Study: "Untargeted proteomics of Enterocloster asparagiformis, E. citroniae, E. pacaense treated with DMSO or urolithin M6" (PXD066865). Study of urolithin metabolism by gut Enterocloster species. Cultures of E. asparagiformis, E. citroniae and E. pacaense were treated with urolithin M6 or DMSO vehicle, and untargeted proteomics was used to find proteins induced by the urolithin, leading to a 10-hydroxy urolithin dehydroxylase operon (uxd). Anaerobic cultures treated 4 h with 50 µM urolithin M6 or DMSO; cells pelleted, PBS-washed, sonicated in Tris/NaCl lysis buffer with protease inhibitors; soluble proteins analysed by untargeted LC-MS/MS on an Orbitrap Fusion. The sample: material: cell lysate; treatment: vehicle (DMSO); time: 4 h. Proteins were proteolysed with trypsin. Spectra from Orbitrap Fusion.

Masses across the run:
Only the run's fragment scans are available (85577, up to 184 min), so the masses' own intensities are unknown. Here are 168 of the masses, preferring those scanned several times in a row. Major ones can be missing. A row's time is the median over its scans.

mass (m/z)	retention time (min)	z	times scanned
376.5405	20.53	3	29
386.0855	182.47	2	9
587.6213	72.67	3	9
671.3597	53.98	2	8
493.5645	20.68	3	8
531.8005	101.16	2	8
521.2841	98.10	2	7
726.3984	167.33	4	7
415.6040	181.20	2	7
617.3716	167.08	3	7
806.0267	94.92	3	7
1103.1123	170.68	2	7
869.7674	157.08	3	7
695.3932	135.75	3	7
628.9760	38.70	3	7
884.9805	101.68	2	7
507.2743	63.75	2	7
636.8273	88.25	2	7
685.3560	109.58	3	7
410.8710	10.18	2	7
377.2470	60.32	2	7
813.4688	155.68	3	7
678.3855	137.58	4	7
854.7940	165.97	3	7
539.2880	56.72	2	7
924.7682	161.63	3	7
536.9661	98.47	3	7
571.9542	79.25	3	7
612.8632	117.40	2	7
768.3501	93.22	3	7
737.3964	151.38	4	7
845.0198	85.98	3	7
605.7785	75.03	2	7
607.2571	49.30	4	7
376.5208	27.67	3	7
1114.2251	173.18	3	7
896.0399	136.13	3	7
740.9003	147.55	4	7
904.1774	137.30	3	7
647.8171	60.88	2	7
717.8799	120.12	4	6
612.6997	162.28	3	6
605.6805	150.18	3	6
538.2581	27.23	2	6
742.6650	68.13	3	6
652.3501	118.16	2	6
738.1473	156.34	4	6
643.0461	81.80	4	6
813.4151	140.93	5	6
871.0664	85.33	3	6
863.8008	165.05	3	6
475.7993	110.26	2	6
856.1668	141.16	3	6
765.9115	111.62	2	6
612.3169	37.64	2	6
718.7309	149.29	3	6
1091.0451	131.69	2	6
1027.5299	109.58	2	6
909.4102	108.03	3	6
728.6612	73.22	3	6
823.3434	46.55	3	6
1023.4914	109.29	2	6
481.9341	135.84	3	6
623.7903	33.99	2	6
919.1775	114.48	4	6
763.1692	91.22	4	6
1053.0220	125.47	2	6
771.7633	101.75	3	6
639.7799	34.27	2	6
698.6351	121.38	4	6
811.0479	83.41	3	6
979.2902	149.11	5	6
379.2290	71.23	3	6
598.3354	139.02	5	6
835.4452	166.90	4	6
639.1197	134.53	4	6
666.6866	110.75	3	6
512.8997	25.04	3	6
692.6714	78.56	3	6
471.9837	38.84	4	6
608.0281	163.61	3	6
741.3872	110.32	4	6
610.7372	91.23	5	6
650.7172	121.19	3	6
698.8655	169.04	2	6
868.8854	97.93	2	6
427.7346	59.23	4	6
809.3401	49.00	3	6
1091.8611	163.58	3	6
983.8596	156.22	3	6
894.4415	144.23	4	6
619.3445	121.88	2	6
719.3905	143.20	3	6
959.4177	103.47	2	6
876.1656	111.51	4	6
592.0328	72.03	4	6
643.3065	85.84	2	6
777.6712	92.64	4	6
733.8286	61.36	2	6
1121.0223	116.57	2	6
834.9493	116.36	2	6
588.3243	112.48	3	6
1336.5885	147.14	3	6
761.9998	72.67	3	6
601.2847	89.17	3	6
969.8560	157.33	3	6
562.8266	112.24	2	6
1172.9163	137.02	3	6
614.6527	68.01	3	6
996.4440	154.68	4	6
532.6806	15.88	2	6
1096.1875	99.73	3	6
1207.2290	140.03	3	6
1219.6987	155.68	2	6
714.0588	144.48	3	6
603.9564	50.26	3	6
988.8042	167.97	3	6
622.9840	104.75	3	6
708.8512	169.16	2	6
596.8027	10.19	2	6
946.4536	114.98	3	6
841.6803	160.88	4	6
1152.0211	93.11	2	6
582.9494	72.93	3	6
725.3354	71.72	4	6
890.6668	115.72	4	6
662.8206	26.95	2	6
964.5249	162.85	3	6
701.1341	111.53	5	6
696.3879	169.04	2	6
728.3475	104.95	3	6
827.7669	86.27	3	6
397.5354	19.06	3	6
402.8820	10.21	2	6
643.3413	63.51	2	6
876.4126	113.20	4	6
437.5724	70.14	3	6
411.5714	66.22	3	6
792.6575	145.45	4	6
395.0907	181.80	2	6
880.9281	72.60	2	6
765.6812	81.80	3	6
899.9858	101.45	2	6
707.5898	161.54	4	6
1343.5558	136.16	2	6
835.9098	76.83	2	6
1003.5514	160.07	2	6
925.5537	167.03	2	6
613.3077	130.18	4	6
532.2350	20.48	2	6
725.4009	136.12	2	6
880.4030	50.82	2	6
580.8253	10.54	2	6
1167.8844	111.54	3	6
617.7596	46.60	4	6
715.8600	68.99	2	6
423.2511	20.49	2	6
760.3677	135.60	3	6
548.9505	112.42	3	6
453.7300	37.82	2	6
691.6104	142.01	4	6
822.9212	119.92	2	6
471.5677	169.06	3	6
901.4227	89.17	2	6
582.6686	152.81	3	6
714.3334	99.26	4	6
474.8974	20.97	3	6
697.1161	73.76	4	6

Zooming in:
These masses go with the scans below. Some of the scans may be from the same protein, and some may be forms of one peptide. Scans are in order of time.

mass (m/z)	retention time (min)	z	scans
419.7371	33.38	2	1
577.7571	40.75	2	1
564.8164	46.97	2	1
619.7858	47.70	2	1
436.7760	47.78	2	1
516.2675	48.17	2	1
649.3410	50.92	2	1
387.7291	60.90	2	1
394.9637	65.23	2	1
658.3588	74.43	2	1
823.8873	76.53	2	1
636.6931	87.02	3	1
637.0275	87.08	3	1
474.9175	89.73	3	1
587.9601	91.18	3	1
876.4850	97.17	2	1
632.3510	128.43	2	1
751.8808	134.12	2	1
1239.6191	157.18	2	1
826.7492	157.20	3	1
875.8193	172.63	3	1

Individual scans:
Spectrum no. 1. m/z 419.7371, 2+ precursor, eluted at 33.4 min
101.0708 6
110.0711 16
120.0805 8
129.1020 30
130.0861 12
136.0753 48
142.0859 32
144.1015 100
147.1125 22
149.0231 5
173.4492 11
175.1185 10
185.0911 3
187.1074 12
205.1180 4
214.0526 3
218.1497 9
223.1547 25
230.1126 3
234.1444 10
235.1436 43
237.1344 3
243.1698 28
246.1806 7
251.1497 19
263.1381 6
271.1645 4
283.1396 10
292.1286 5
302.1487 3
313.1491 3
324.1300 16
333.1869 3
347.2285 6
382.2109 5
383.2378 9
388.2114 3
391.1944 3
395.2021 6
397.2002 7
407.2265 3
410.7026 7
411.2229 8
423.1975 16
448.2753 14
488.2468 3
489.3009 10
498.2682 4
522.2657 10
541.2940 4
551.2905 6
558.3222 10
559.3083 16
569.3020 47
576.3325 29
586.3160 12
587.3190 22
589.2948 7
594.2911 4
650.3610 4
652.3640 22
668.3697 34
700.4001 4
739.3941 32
Leading candidate: VYQTTVK
ID confidence: 99%
Marked peaks: 136.0753 immonium Y; 235.1436 a2; 739.3941 y6; 129.1020 y1-H2O; 576.3325 y5; 147.1125 y1; 559.3083 y5-NH3; 448.2753 y4; 130.0861 y1-NH3; 558.3222 y5-H2O; 411.2229 precursor-NH3 2+; 246.1806 y2; 263.1381 b2; 101.0708 immonium Q; 347.2285 y3; 391.1944 b3

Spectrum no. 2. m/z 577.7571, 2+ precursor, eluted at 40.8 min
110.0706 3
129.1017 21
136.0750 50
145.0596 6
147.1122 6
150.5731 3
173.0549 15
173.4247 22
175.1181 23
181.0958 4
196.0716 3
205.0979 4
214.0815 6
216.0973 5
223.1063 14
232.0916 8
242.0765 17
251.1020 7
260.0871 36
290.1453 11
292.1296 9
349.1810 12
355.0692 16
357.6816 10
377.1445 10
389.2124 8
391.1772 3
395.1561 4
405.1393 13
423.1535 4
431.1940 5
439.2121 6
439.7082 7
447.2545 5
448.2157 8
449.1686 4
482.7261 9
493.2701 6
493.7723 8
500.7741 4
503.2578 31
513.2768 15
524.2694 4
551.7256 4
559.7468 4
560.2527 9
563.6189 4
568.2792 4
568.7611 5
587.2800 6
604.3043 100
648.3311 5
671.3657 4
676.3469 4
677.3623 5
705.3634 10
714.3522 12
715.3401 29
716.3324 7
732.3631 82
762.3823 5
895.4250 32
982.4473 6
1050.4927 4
Leading candidate: DGSYQTNVDR
ID confidence: 99%
Marked peaks: 604.3043 y5; 732.3631 y6; 136.0750 immonium Y; 260.0871 b3; 895.4250 y7; 503.2578 y4; 715.3401 y6-NH3; 175.1181 y1; 242.0765 b3-H2O; 173.0549 b2; 223.1063 internal SY-CO; 405.1393 b4-H2O; 714.3522 y6-H2O; 290.1453 y2; 357.6816 y6-H2O 2+; 482.7261 y8-H2O 2+; 292.1296 internal YQ; 232.0916 a3; 389.2124 y3; 448.2157 y7 2+; 251.1020 internal SY; 439.7082 y7-NH3 2+; 982.4473 y8; 439.2121 y7-H2O 2+; 145.0596 a2; 587.2800 y5-NH3; 216.0973 internal TN; 423.1535 b4; 395.1561 a4

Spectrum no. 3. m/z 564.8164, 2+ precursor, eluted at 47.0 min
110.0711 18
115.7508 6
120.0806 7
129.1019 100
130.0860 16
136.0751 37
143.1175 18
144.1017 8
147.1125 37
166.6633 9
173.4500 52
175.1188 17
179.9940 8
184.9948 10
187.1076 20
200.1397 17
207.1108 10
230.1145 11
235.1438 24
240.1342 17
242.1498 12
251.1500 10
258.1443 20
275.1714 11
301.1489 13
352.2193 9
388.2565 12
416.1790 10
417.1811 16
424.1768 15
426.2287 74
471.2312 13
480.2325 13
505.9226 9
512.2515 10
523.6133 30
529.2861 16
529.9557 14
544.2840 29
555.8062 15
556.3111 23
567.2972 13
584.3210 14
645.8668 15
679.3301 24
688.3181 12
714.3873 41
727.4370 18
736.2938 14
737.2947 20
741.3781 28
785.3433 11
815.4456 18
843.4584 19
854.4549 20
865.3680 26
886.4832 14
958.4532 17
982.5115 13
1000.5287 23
Leading candidate: KGDTPEILQK
ID confidence: 99%
Marked peaks: 129.1019 y1-H2O; 147.1125 y1; 741.3781 b7; 556.3111 precursor-NH3 2+; 1000.5287 y9; 854.4549 b8; 258.1443 y2-NH3; 727.4370 y6; 130.0860 y1-NH3; 555.8062 precursor-H2O 2+; 301.1489 b3; 982.5115 b9; 388.2565 y3; 275.1714 y2

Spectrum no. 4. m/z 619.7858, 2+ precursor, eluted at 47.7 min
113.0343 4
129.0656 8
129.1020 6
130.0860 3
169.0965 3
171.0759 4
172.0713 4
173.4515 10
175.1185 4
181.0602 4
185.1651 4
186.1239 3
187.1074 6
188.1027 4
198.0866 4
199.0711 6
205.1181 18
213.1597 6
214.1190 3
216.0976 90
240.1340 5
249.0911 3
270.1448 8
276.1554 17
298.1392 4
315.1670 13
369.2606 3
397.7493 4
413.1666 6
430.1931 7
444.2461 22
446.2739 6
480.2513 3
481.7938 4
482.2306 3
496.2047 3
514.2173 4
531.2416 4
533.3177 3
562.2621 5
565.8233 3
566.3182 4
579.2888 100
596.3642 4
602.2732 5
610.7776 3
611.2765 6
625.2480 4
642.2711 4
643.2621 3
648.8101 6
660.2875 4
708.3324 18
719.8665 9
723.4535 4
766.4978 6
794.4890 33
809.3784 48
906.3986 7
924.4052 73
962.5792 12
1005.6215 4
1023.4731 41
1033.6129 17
Leading candidate: TNVDTEPGSYR
ID confidence: 99%
Marked peaks: 579.2888 y5; 216.0976 b2; 924.4052 y8; 809.3784 y7; 1023.4731 y9; 708.3324 y6; 315.1670 b3; 906.3986 y8-H2O; 430.1931 b4; 199.0711 b2-NH3; 413.1666 b4-NH3; 611.2765 precursor-NH3 2+; 562.2621 y5-NH3; 175.1185 y1; 660.2875 b6; 198.0866 b2-H2O; 188.1027 a2; 298.1392 b3-NH3; 531.2416 b5; 514.2173 b5-NH3; 642.2711 b6-H2O; 214.1190 internal NV; 610.7776 precursor-H2O 2+; 186.1239 internal NV-CO; 643.2621 b6-NH3; 482.2306 y4

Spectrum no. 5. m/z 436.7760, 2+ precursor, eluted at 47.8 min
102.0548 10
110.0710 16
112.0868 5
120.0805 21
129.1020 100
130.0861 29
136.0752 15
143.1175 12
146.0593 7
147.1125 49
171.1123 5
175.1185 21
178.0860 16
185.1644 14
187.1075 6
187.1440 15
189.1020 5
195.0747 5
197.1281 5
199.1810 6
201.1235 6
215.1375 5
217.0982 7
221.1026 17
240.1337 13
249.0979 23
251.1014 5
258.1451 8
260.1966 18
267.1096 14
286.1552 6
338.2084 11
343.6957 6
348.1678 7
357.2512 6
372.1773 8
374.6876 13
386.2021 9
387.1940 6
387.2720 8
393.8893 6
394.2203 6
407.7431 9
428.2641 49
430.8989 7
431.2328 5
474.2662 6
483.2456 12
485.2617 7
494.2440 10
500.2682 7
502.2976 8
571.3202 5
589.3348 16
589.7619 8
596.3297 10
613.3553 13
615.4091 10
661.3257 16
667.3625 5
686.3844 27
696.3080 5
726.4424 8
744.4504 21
Leading candidate: KEELILK
ID confidence: 99%
Marked peaks: 129.1020 y1-H2O; 147.1125 y1; 428.2641 precursor-NH3 2+; 130.0861 y1-NH3; 744.4504 y6; 260.1966 y2; 613.3553 b5; 240.1337 b2-H2O; 483.2456 b4-NH3; 102.0548 immonium E; 615.4091 y5; 596.3297 b5-NH3; 258.1451 b2; 372.1773 internal EEL; 726.4424 b6; 500.2682 b4; 485.2617 internal EELI; 387.1940 b3
Likely co-fragmented peptide: EHVEKPSDVLR, 3+, precursor 436.90. Ions: 175.1185 y1; 267.1096 b2; 387.2720 y3; 502.2976 y4; 589.3348 y5; 686.3844 y6

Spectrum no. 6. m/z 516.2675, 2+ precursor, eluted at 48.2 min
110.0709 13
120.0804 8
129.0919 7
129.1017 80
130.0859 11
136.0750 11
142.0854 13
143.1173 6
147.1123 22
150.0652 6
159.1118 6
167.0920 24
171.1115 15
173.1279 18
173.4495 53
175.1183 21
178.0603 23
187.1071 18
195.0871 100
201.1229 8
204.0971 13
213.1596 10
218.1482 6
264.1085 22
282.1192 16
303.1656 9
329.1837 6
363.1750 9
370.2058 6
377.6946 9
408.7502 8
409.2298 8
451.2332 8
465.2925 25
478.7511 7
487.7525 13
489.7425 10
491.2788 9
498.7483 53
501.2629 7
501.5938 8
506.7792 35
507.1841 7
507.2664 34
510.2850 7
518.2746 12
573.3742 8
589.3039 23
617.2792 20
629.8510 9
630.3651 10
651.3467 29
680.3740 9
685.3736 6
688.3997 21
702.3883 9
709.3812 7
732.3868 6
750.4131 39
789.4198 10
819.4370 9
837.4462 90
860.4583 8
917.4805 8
Leading candidate: GHSVTVFER
ID confidence: 99%
Marked peaks: 195.0871 b2; 837.4462 y7; 750.4131 y6; 507.2664 precursor-H2O 2+; 651.3467 y5; 167.0920 a2; 264.1085 b3-H2O; 175.1183 y1; 282.1192 b3; 110.0709 immonium H; 487.7525 y8 2+; 363.1750 b4-H2O; 819.4370 y7-H2O; 451.2332 y3; 120.0804 immonium F; 478.7511 y8-H2O 2+

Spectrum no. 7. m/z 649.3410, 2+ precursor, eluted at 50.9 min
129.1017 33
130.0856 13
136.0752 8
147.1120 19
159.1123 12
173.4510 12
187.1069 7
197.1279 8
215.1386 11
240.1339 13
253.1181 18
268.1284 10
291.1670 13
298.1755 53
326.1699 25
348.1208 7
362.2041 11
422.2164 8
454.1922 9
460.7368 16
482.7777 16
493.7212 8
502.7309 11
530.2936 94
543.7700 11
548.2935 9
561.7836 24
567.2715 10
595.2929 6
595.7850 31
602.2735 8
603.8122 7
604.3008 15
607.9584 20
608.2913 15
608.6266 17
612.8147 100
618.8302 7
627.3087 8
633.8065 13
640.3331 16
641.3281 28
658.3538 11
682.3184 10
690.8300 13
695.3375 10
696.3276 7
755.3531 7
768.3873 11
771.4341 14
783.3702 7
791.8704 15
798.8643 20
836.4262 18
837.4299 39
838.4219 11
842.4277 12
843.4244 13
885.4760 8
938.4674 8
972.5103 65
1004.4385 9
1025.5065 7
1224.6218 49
Leading candidate: unknown

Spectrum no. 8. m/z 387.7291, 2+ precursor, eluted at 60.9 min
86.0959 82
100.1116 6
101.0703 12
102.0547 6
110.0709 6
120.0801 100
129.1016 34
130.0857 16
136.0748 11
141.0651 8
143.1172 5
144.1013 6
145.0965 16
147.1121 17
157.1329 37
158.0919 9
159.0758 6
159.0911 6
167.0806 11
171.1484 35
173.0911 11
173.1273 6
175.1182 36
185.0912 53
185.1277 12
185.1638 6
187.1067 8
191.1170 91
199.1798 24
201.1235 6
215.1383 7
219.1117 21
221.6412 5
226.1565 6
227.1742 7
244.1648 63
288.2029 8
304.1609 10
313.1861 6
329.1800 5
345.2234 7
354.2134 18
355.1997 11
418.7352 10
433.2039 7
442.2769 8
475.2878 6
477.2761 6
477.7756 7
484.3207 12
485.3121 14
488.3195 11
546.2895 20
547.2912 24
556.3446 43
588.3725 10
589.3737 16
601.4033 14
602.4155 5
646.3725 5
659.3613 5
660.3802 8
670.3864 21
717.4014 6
Leading candidate: AFALQPK
ID confidence: 45%
Marked peaks: 120.0801 immonium F; 191.1170 a2; 86.0959 immonium L/I; 244.1648 y2; 556.3446 y5; 157.1329 internal AL-CO; 129.1016 y1-H2O; 219.1117 b2; 354.2134 y3-H2O; 147.1121 y1; 130.0857 y1-NH3; 485.3121 y4; 185.1277 internal AL; 101.0703 immonium Q; 355.1997 y3-NH3; 226.1565 y2-H2O; 313.1861 internal ALQ

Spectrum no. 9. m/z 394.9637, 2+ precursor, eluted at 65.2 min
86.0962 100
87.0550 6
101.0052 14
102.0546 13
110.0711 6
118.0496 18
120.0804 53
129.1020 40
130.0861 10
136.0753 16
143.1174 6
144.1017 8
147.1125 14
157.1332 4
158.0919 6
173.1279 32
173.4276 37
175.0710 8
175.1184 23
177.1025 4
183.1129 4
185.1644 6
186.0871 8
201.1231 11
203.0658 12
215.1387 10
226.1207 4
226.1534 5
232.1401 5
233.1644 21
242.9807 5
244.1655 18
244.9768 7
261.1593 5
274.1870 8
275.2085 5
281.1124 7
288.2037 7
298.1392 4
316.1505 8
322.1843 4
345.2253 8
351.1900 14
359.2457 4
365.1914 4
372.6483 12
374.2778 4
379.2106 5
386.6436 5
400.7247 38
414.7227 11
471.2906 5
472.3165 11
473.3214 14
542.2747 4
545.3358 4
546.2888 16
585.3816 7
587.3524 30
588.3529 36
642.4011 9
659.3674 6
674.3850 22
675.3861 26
Leading candidate: no reliable match

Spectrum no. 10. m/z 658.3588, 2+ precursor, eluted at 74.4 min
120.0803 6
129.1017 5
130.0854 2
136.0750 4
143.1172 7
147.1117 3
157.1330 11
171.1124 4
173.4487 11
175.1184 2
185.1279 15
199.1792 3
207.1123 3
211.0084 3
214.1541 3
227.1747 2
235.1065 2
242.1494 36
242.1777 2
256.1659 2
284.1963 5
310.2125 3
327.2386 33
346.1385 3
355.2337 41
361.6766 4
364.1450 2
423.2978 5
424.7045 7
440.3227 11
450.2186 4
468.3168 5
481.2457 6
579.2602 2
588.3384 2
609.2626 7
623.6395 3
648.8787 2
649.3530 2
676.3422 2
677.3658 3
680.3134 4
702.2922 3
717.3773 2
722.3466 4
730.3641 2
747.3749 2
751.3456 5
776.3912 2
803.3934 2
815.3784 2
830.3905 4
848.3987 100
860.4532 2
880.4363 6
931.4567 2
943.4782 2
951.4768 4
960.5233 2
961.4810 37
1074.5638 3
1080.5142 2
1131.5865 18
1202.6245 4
Leading candidate: IAGILPATESSEK
ID confidence: 99%
Marked peaks: 848.3987 y8; 355.2337 b4; 961.4810 y9; 242.1494 b3; 327.2386 a4; 1131.5865 y11; 185.1279 b2; 157.1330 a2; 440.3227 a5; 143.1172 internal GI-CO; 424.7045 y8 2+; 481.2457 y9 2+; 129.1017 y1-H2O; 284.1963 internal GIL; 468.3168 b5; 751.3456 y7; 171.1124 internal GI; 1202.6245 y12; 450.2186 y4; 680.3134 y6; 830.3905 y8-H2O; 1074.5638 y10; 147.1117 y1; 214.1541 a3; 199.1792 internal IL-CO; 130.0854 y1-NH3; 227.1747 internal IL; 579.2602 y5; 943.4782 y9-H2O; 649.3530 precursor-H2O 2+
Likely co-fragmented peptide: FSEAYEAEGLAK, 2+, precursor 657.81. Ions: 235.1065 b2; 588.3384 y6; 717.3773 y7; 880.4363 y8; 951.4768 y9; 1080.5142 y10

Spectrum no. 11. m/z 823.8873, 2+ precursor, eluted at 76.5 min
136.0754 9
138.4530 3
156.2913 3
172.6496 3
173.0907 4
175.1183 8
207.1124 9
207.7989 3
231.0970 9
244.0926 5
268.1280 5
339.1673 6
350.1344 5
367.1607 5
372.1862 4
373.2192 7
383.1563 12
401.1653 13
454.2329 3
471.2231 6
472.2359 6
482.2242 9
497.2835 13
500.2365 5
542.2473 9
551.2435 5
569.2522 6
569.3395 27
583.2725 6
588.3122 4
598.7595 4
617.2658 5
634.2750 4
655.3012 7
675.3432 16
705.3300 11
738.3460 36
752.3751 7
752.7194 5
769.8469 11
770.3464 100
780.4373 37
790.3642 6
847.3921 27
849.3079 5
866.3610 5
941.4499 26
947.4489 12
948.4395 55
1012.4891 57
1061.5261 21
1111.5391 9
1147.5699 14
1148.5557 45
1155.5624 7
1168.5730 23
Leading candidate: AYDQGVAC[+58.0055]PNPPSIR as its M+1 isotope
ID confidence: 90%
Marked peaks: 1012.4891 y9; 780.4373 y7; 569.3395 y5; 941.4499 y8; 1168.5730 y11; 705.3300 b7; 136.0754 immonium Y; 207.1124 a2; 1111.5391 y10; 175.1183 y1; 471.2231 y8 2+; 350.1344 b3; 617.2658 b6-NH3; 849.3079 b8-NH3; 634.2750 b6

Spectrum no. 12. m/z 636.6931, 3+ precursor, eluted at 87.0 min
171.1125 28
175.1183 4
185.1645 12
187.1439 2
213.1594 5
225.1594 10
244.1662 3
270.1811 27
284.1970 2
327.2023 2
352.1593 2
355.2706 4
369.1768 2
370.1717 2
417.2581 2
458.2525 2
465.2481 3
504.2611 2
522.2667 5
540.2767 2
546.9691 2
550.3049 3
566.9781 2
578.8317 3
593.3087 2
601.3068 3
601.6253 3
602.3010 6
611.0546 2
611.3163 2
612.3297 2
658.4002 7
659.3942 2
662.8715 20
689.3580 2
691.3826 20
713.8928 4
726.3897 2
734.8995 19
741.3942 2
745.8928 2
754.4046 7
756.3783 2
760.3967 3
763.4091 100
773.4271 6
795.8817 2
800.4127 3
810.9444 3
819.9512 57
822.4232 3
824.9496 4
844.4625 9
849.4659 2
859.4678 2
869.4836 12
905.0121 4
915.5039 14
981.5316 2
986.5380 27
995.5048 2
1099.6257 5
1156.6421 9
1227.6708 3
Leading candidate: VAVIGSGPAGLAAADQLNKR
ID confidence: 99%
Marked peaks: 763.4091 y16 2+; 819.9512 y17 2+; 171.1125 b2; 986.5380 y9; 270.1811 b3; 662.8715 y13 2+; 691.3826 y14 2+; 734.8995 y15 2+; 915.5039 y8; 185.1645 internal VI-CO; 869.4836 y18 2+; 844.4625 y7; 1156.6421 y11; 658.4002 y5; 754.4046 y16-H2O 2+; 773.4271 y6; 1099.6257 y10; 213.1594 internal VI; 175.1183 y1; 905.0121 y19 2+; 810.9444 y17-H2O 2+; 578.8317 y11 2+; 1227.6708 y12; 417.2581 y3; 458.2525 y8 2+; 546.9691 y17 3+; 284.1970 internal AVI; 327.2023 internal LAAA; 726.3897 y15-NH3 2+

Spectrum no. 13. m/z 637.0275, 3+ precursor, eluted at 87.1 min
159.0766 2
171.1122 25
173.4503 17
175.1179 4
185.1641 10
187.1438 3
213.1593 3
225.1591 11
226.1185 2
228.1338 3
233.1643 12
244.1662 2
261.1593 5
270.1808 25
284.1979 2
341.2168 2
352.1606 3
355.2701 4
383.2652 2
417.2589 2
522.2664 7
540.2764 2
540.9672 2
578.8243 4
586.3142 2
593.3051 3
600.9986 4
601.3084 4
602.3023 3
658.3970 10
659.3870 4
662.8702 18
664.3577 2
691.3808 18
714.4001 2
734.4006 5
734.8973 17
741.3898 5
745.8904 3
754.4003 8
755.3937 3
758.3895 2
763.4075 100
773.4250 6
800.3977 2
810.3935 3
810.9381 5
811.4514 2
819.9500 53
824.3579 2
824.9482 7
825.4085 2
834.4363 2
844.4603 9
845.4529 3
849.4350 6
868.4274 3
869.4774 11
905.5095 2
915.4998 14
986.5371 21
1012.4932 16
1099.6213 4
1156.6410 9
Leading candidate: VAVIGSGPAGLAAADQLNKR as its M+1 isotope
ID confidence: 99%
Marked peaks: 763.4075 y16 2+; 819.9500 y17 2+; 270.1808 b3; 171.1122 b2; 986.5371 y9; 691.3808 y14 2+; 662.8702 y13 2+; 734.8973 y15 2+; 915.4998 y8; 869.4774 y18 2+; 185.1641 internal VI-CO; 658.3970 y5; 844.4603 y7; 1156.6410 y11; 754.4003 y16-H2O 2+; 773.4250 y6; 810.9381 y17-H2O 2+; 578.8243 y11 2+; 1099.6213 y10; 355.2701 a4; 175.1179 y1; 213.1593 internal VI; 228.1338 internal LN; 417.2589 y3; 341.2168 internal AVIG; 226.1185 internal GPA; 284.1979 internal AVI; 383.2652 b4

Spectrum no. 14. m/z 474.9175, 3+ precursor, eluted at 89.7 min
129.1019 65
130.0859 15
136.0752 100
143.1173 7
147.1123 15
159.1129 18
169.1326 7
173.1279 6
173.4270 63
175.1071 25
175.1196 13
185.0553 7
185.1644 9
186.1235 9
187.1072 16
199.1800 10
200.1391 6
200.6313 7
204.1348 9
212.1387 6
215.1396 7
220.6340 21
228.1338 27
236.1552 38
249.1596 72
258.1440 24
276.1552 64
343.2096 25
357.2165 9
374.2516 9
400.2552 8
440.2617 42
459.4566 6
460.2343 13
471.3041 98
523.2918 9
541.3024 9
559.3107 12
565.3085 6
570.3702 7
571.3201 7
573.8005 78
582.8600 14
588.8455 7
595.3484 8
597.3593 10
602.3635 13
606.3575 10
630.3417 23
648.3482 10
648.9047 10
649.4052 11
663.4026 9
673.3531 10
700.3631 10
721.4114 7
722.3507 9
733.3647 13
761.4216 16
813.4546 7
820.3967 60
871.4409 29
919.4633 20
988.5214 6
Leading candidate: YLGGLVSWRDEK
ID confidence: 99%
Marked peaks: 136.0752 immonium Y; 573.8005 y10 2+; 249.1596 a2; 129.1019 y1-H2O; 276.1552 y2; 820.3967 y6; 228.1338 internal LGG; 258.1440 y2-H2O; 630.3417 y11 2+; 919.4633 y7; 147.1123 y1; 130.0859 y1-NH3; 460.2343 y7 2+; 733.3647 y5; 357.2165 internal GLVS

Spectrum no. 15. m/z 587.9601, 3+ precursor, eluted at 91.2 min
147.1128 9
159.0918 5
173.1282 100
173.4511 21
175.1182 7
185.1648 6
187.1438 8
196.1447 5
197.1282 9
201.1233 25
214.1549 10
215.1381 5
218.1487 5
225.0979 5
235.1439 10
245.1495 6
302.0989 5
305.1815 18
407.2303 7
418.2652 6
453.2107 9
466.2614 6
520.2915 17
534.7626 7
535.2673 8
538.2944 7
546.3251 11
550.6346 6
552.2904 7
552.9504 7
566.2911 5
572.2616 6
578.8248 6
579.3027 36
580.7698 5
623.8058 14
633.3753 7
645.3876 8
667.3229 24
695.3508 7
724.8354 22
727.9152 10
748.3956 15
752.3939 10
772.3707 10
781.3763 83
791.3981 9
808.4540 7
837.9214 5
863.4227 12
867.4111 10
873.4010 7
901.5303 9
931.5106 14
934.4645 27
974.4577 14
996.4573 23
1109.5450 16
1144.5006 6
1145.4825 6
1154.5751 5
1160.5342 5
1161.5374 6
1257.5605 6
Leading candidate: SLLDSHLEDGNYISAK
ID confidence: 99%
Marked peaks: 173.1282 a2; 781.3763 y14 2+; 201.1233 b2; 667.3229 y12 2+; 996.4573 y9; 724.8354 y13 2+; 305.1815 y3; 1109.5450 y10; 748.3956 b7-H2O; 623.8058 y11 2+; 752.3939 y7; 772.3707 y14-H2O 2+; 867.4111 y8; 147.1128 y1; 453.2107 internal LDSH; 418.2652 y4; 302.0989 internal EDG; 218.1487 y2; 225.0979 internal SH; 837.9214 y15 2+

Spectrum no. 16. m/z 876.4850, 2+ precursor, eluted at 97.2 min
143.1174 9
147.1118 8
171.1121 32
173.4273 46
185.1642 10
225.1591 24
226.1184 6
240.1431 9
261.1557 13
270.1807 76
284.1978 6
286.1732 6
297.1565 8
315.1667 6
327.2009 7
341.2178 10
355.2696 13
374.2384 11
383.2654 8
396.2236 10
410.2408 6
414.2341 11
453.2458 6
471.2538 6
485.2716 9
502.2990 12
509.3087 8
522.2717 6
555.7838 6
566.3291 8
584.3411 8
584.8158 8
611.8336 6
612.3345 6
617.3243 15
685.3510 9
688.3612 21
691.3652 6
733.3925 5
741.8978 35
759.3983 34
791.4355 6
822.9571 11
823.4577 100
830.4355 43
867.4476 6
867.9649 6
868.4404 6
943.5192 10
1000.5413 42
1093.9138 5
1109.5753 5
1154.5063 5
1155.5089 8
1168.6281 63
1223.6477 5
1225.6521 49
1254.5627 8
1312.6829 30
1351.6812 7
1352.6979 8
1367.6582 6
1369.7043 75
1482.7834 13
Against scan 12, the neutral mass is about 156.10 Da lighter. Shared peaks include scan 12's b2 and b3. Shifted by that mass: that scan's y3 to 261.1557 (y2 here), y5 to 502.2990 (y4 here), y6 to 617.3243 (y5 here), y7 to 688.3612 (y6 here), y8 to 759.3983 (y7 here).
Leading candidate: VAVIGSGPAGLAAADQLNK
ID confidence: 99%
Marked peaks: 270.1807 b3; 1369.7043 y15; 1168.6281 y12; 1225.6521 y13; 830.4355 y8; 1000.5413 y10; 741.8978 y16 2+; 759.3983 y7; 171.1121 b2; 1312.6829 y14; 688.3612 y6; 617.3243 y5; 261.1557 y2; 1482.7834 y16; 355.2696 a4; 502.2990 y4; 374.2384 y3; 341.2178 internal AVIG; 943.5192 y9; 685.3510 y15 2+; 485.2716 y4-NH3; 143.1174 a2; 584.8158 y12 2+; 566.3291 b7-H2O; 509.3087 b6-H2O; 147.1118 y1; 383.2654 b4; 584.3411 b7; 1351.6812 y15-H2O; 327.2009 internal LAAA; 315.1667 internal IGSG; 410.2408 internal PAGLA; 791.4355 y17 2+; 284.1978 internal AVI; 867.9649 precursor-NH3 2+; 226.1184 internal GPA; 733.3925 y16-NH3 2+

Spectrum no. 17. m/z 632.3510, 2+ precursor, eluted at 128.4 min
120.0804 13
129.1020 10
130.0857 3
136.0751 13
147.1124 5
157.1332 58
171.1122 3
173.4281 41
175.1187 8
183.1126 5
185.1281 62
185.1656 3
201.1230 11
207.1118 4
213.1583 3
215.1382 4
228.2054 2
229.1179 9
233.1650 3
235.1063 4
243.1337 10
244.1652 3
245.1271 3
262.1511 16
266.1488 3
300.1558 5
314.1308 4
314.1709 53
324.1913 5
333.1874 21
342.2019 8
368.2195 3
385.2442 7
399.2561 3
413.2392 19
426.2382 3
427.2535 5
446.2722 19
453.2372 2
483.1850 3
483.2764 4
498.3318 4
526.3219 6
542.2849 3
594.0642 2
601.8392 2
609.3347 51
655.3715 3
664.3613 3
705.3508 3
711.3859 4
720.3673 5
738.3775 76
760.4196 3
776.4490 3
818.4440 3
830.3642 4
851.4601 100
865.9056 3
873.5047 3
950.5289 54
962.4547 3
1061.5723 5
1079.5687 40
Leading candidate: ALEVLEYLASR
ID confidence: 99%
Marked peaks: 851.4601 y7; 738.3775 y6; 185.1281 b2; 157.1332 a2; 950.5289 y8; 314.1709 b3; 609.3347 y5; 1079.5687 y9; 333.1874 y3; 446.2722 y4; 413.2392 b4; 262.1511 y2; 136.0751 immonium Y; 201.1230 internal EV-CO; 243.1337 internal LE; 229.1179 internal EV; 175.1187 y1; 342.2019 internal LEV; 385.2442 a4; 526.3219 b5; 324.1913 internal LEV-H2O; 720.3673 y6-H2O; 215.1382 internal LE-CO; 498.3318 a5; 655.3715 b6; 245.1271 y2-NH3; 426.2382 y7 2+; 213.1583 internal VL; 185.1656 internal VL-CO

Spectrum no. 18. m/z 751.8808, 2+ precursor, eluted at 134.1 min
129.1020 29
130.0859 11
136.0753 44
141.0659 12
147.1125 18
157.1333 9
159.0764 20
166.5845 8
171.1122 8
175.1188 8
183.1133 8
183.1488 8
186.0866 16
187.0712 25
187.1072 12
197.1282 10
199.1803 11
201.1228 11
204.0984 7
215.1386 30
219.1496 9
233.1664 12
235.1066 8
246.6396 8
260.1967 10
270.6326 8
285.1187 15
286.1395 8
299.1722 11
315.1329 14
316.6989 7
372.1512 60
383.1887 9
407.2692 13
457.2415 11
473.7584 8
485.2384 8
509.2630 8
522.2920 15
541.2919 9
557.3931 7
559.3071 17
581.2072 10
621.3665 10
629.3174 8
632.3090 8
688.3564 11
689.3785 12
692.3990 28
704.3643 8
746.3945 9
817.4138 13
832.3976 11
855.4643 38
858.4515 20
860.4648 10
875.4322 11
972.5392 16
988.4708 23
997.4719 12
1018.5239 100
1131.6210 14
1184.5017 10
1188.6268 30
Leading candidate: DAQGIYYAVDFLK
ID confidence: 99%
Marked peaks: 1018.5239 y8; 372.1512 b4; 136.0753 immonium Y; 855.4643 y7; 1188.6268 y10; 129.1020 y1-H2O; 692.3990 y6; 187.0712 b2; 159.0764 a2; 147.1125 y1; 186.0866 internal QG; 522.2920 y4; 1131.6210 y9; 315.1329 b3; 407.2692 y3; 299.1722 internal QGI; 457.2415 a5; 130.0859 y1-NH3; 621.3665 y5; 260.1967 y2; 485.2384 b5; 286.1395 internal AVD; 171.1122 internal GI; 235.1066 internal YA

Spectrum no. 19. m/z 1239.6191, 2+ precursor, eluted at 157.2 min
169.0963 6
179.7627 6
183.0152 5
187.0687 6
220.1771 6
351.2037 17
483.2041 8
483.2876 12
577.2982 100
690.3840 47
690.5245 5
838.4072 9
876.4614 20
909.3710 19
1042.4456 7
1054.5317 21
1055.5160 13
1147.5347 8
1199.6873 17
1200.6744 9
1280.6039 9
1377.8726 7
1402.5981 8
Leading candidate: IAGEPAGSGGFGYDPILWLPEFGK
ID confidence: 90%
Marked peaks: 577.2982 y5; 690.3840 y6; 1054.5317 y20 2+; 876.4614 y7; 351.2037 y3; 1199.6873 y10; 169.0963 internal PA

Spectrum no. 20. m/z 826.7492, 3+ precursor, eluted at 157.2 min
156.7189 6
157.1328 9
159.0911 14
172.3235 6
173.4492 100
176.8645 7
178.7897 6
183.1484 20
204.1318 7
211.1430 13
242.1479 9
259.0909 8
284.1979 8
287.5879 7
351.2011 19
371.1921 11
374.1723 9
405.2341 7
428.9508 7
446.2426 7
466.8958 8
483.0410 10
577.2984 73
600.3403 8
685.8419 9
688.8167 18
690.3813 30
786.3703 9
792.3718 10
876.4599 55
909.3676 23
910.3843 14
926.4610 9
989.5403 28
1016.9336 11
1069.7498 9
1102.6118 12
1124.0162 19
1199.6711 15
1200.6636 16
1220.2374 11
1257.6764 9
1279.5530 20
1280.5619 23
Same neutral mass as scan 19, in a different charge state and at about the same time. Shared peaks include that scan's y3, y5, y6, y7 and y10.
Leading candidate: IAGEPAGSGGFGYDPILWLPEFGK
ID confidence: 90%
Marked peaks: 577.2984 y5; 876.4599 y7; 690.3813 y6; 989.5403 y8; 1280.5619 b14 M+1; 1279.5530 b14; 183.1484 internal PI-CO; 351.2011 y3; 1199.6711 y10; 159.0911 immonium W; 211.1430 internal PI; 1102.6118 y9; 371.1921 b4; 157.1328 a2; 374.1723 internal PEF; 242.1479 b3; 600.3403 y10 2+; 204.1318 y2

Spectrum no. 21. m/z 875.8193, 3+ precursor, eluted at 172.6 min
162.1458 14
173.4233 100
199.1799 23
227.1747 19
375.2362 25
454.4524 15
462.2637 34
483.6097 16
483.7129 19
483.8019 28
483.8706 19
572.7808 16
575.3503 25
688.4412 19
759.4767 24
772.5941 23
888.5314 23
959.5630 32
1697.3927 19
Leading candidate: LLILDEPTAVLTEQEAEALLSSIR as its M+1 isotope
ID confidence: 90%
Marked peaks: 462.2637 y4; 959.5630 y9; 375.2362 y3; 575.3503 y5; 759.4767 y7; 888.5314 y8; 199.1799 a2; 688.4412 y6; 227.1747 b2

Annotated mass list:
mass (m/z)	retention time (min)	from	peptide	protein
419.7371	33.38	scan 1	VYQTTVK	a variant or close relative of gltD
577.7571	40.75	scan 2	DGSYQTNVDR	a variant or close relative of gltD
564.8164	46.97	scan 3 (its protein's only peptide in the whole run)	KGDTPEILQK	purN (rests on one peptide)
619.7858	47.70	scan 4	TNVDTEPGSYR	gltD
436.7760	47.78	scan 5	KEELILK	DNA-binding IclR family transcriptional regulator (A0ABV2G2Z7)
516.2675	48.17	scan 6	GHSVTVFER	gltD
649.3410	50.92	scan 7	not assigned	-
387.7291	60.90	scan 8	AFALQPK (only a guess)	ABC transporter, ATP-binding protein (C0CYR7), if the peptide is right
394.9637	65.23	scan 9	not assigned	-
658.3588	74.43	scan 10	IAGILPATESSEK	ABC transporter, ATP-binding protein (C0CYR7)
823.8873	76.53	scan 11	AYDQGVAC[+58.0055]PNPPSIR as its M+1 isotope	gltD
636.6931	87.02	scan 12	VAVIGSGPAGLAAADQLNKR	gltD
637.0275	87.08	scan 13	VAVIGSGPAGLAAADQLNKR as its M+1 isotope	gltD
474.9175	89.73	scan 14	YLGGLVSWRDEK	ABC transporter, ATP-binding protein (C0CYR7)
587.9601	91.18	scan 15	SLLDSHLEDGNYISAK	gltD
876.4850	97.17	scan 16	VAVIGSGPAGLAAADQLNK	gltD
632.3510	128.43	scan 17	ALEVLEYLASR	DNA-binding IclR family transcriptional regulator (A0ABV2G2Z7)
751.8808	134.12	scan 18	DAQGIYYAVDFLK	a variant or close relative of gltD
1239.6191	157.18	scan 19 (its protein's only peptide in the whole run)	IAGEPAGSGGFGYDPILWLPEFGK	rdgB (rests on one peptide)
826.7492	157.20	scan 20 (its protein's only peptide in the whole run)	IAGEPAGSGGFGYDPILWLPEFGK	rdgB (rests on one peptide)
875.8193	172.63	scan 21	LLILDEPTAVLTEQEAEALLSSIR as its M+1 isotope	ABC transporter, ATP-binding protein (C0CYR7)

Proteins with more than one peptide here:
- Scans 1, 2, 4, 6, 11, 12, 13, 15, 16 and 18: 9 peptides of Glutamate synthase small subunit (gltD, A0AA41FJS5, Enterocloster citroniae) or of its close relatives.
- Scans 5 and 17: 2 peptides of DNA-binding IclR family transcriptional regulator (ABID13_004269, A0ABV2G2Z7, Enterocloster citroniae). These scans cover residues 10-20 and 227-233 of its 257 residues.
- Scans 10, 14 and 21: 3 peptides of ABC transporter, ATP-binding protein (CLOSTASPAR_02144, C0CYR7, [Clostridium] asparagiforme). These scans cover residues 182-205, 391-402 and 507-519 of its 529 residues. Scan 8 may belong here too.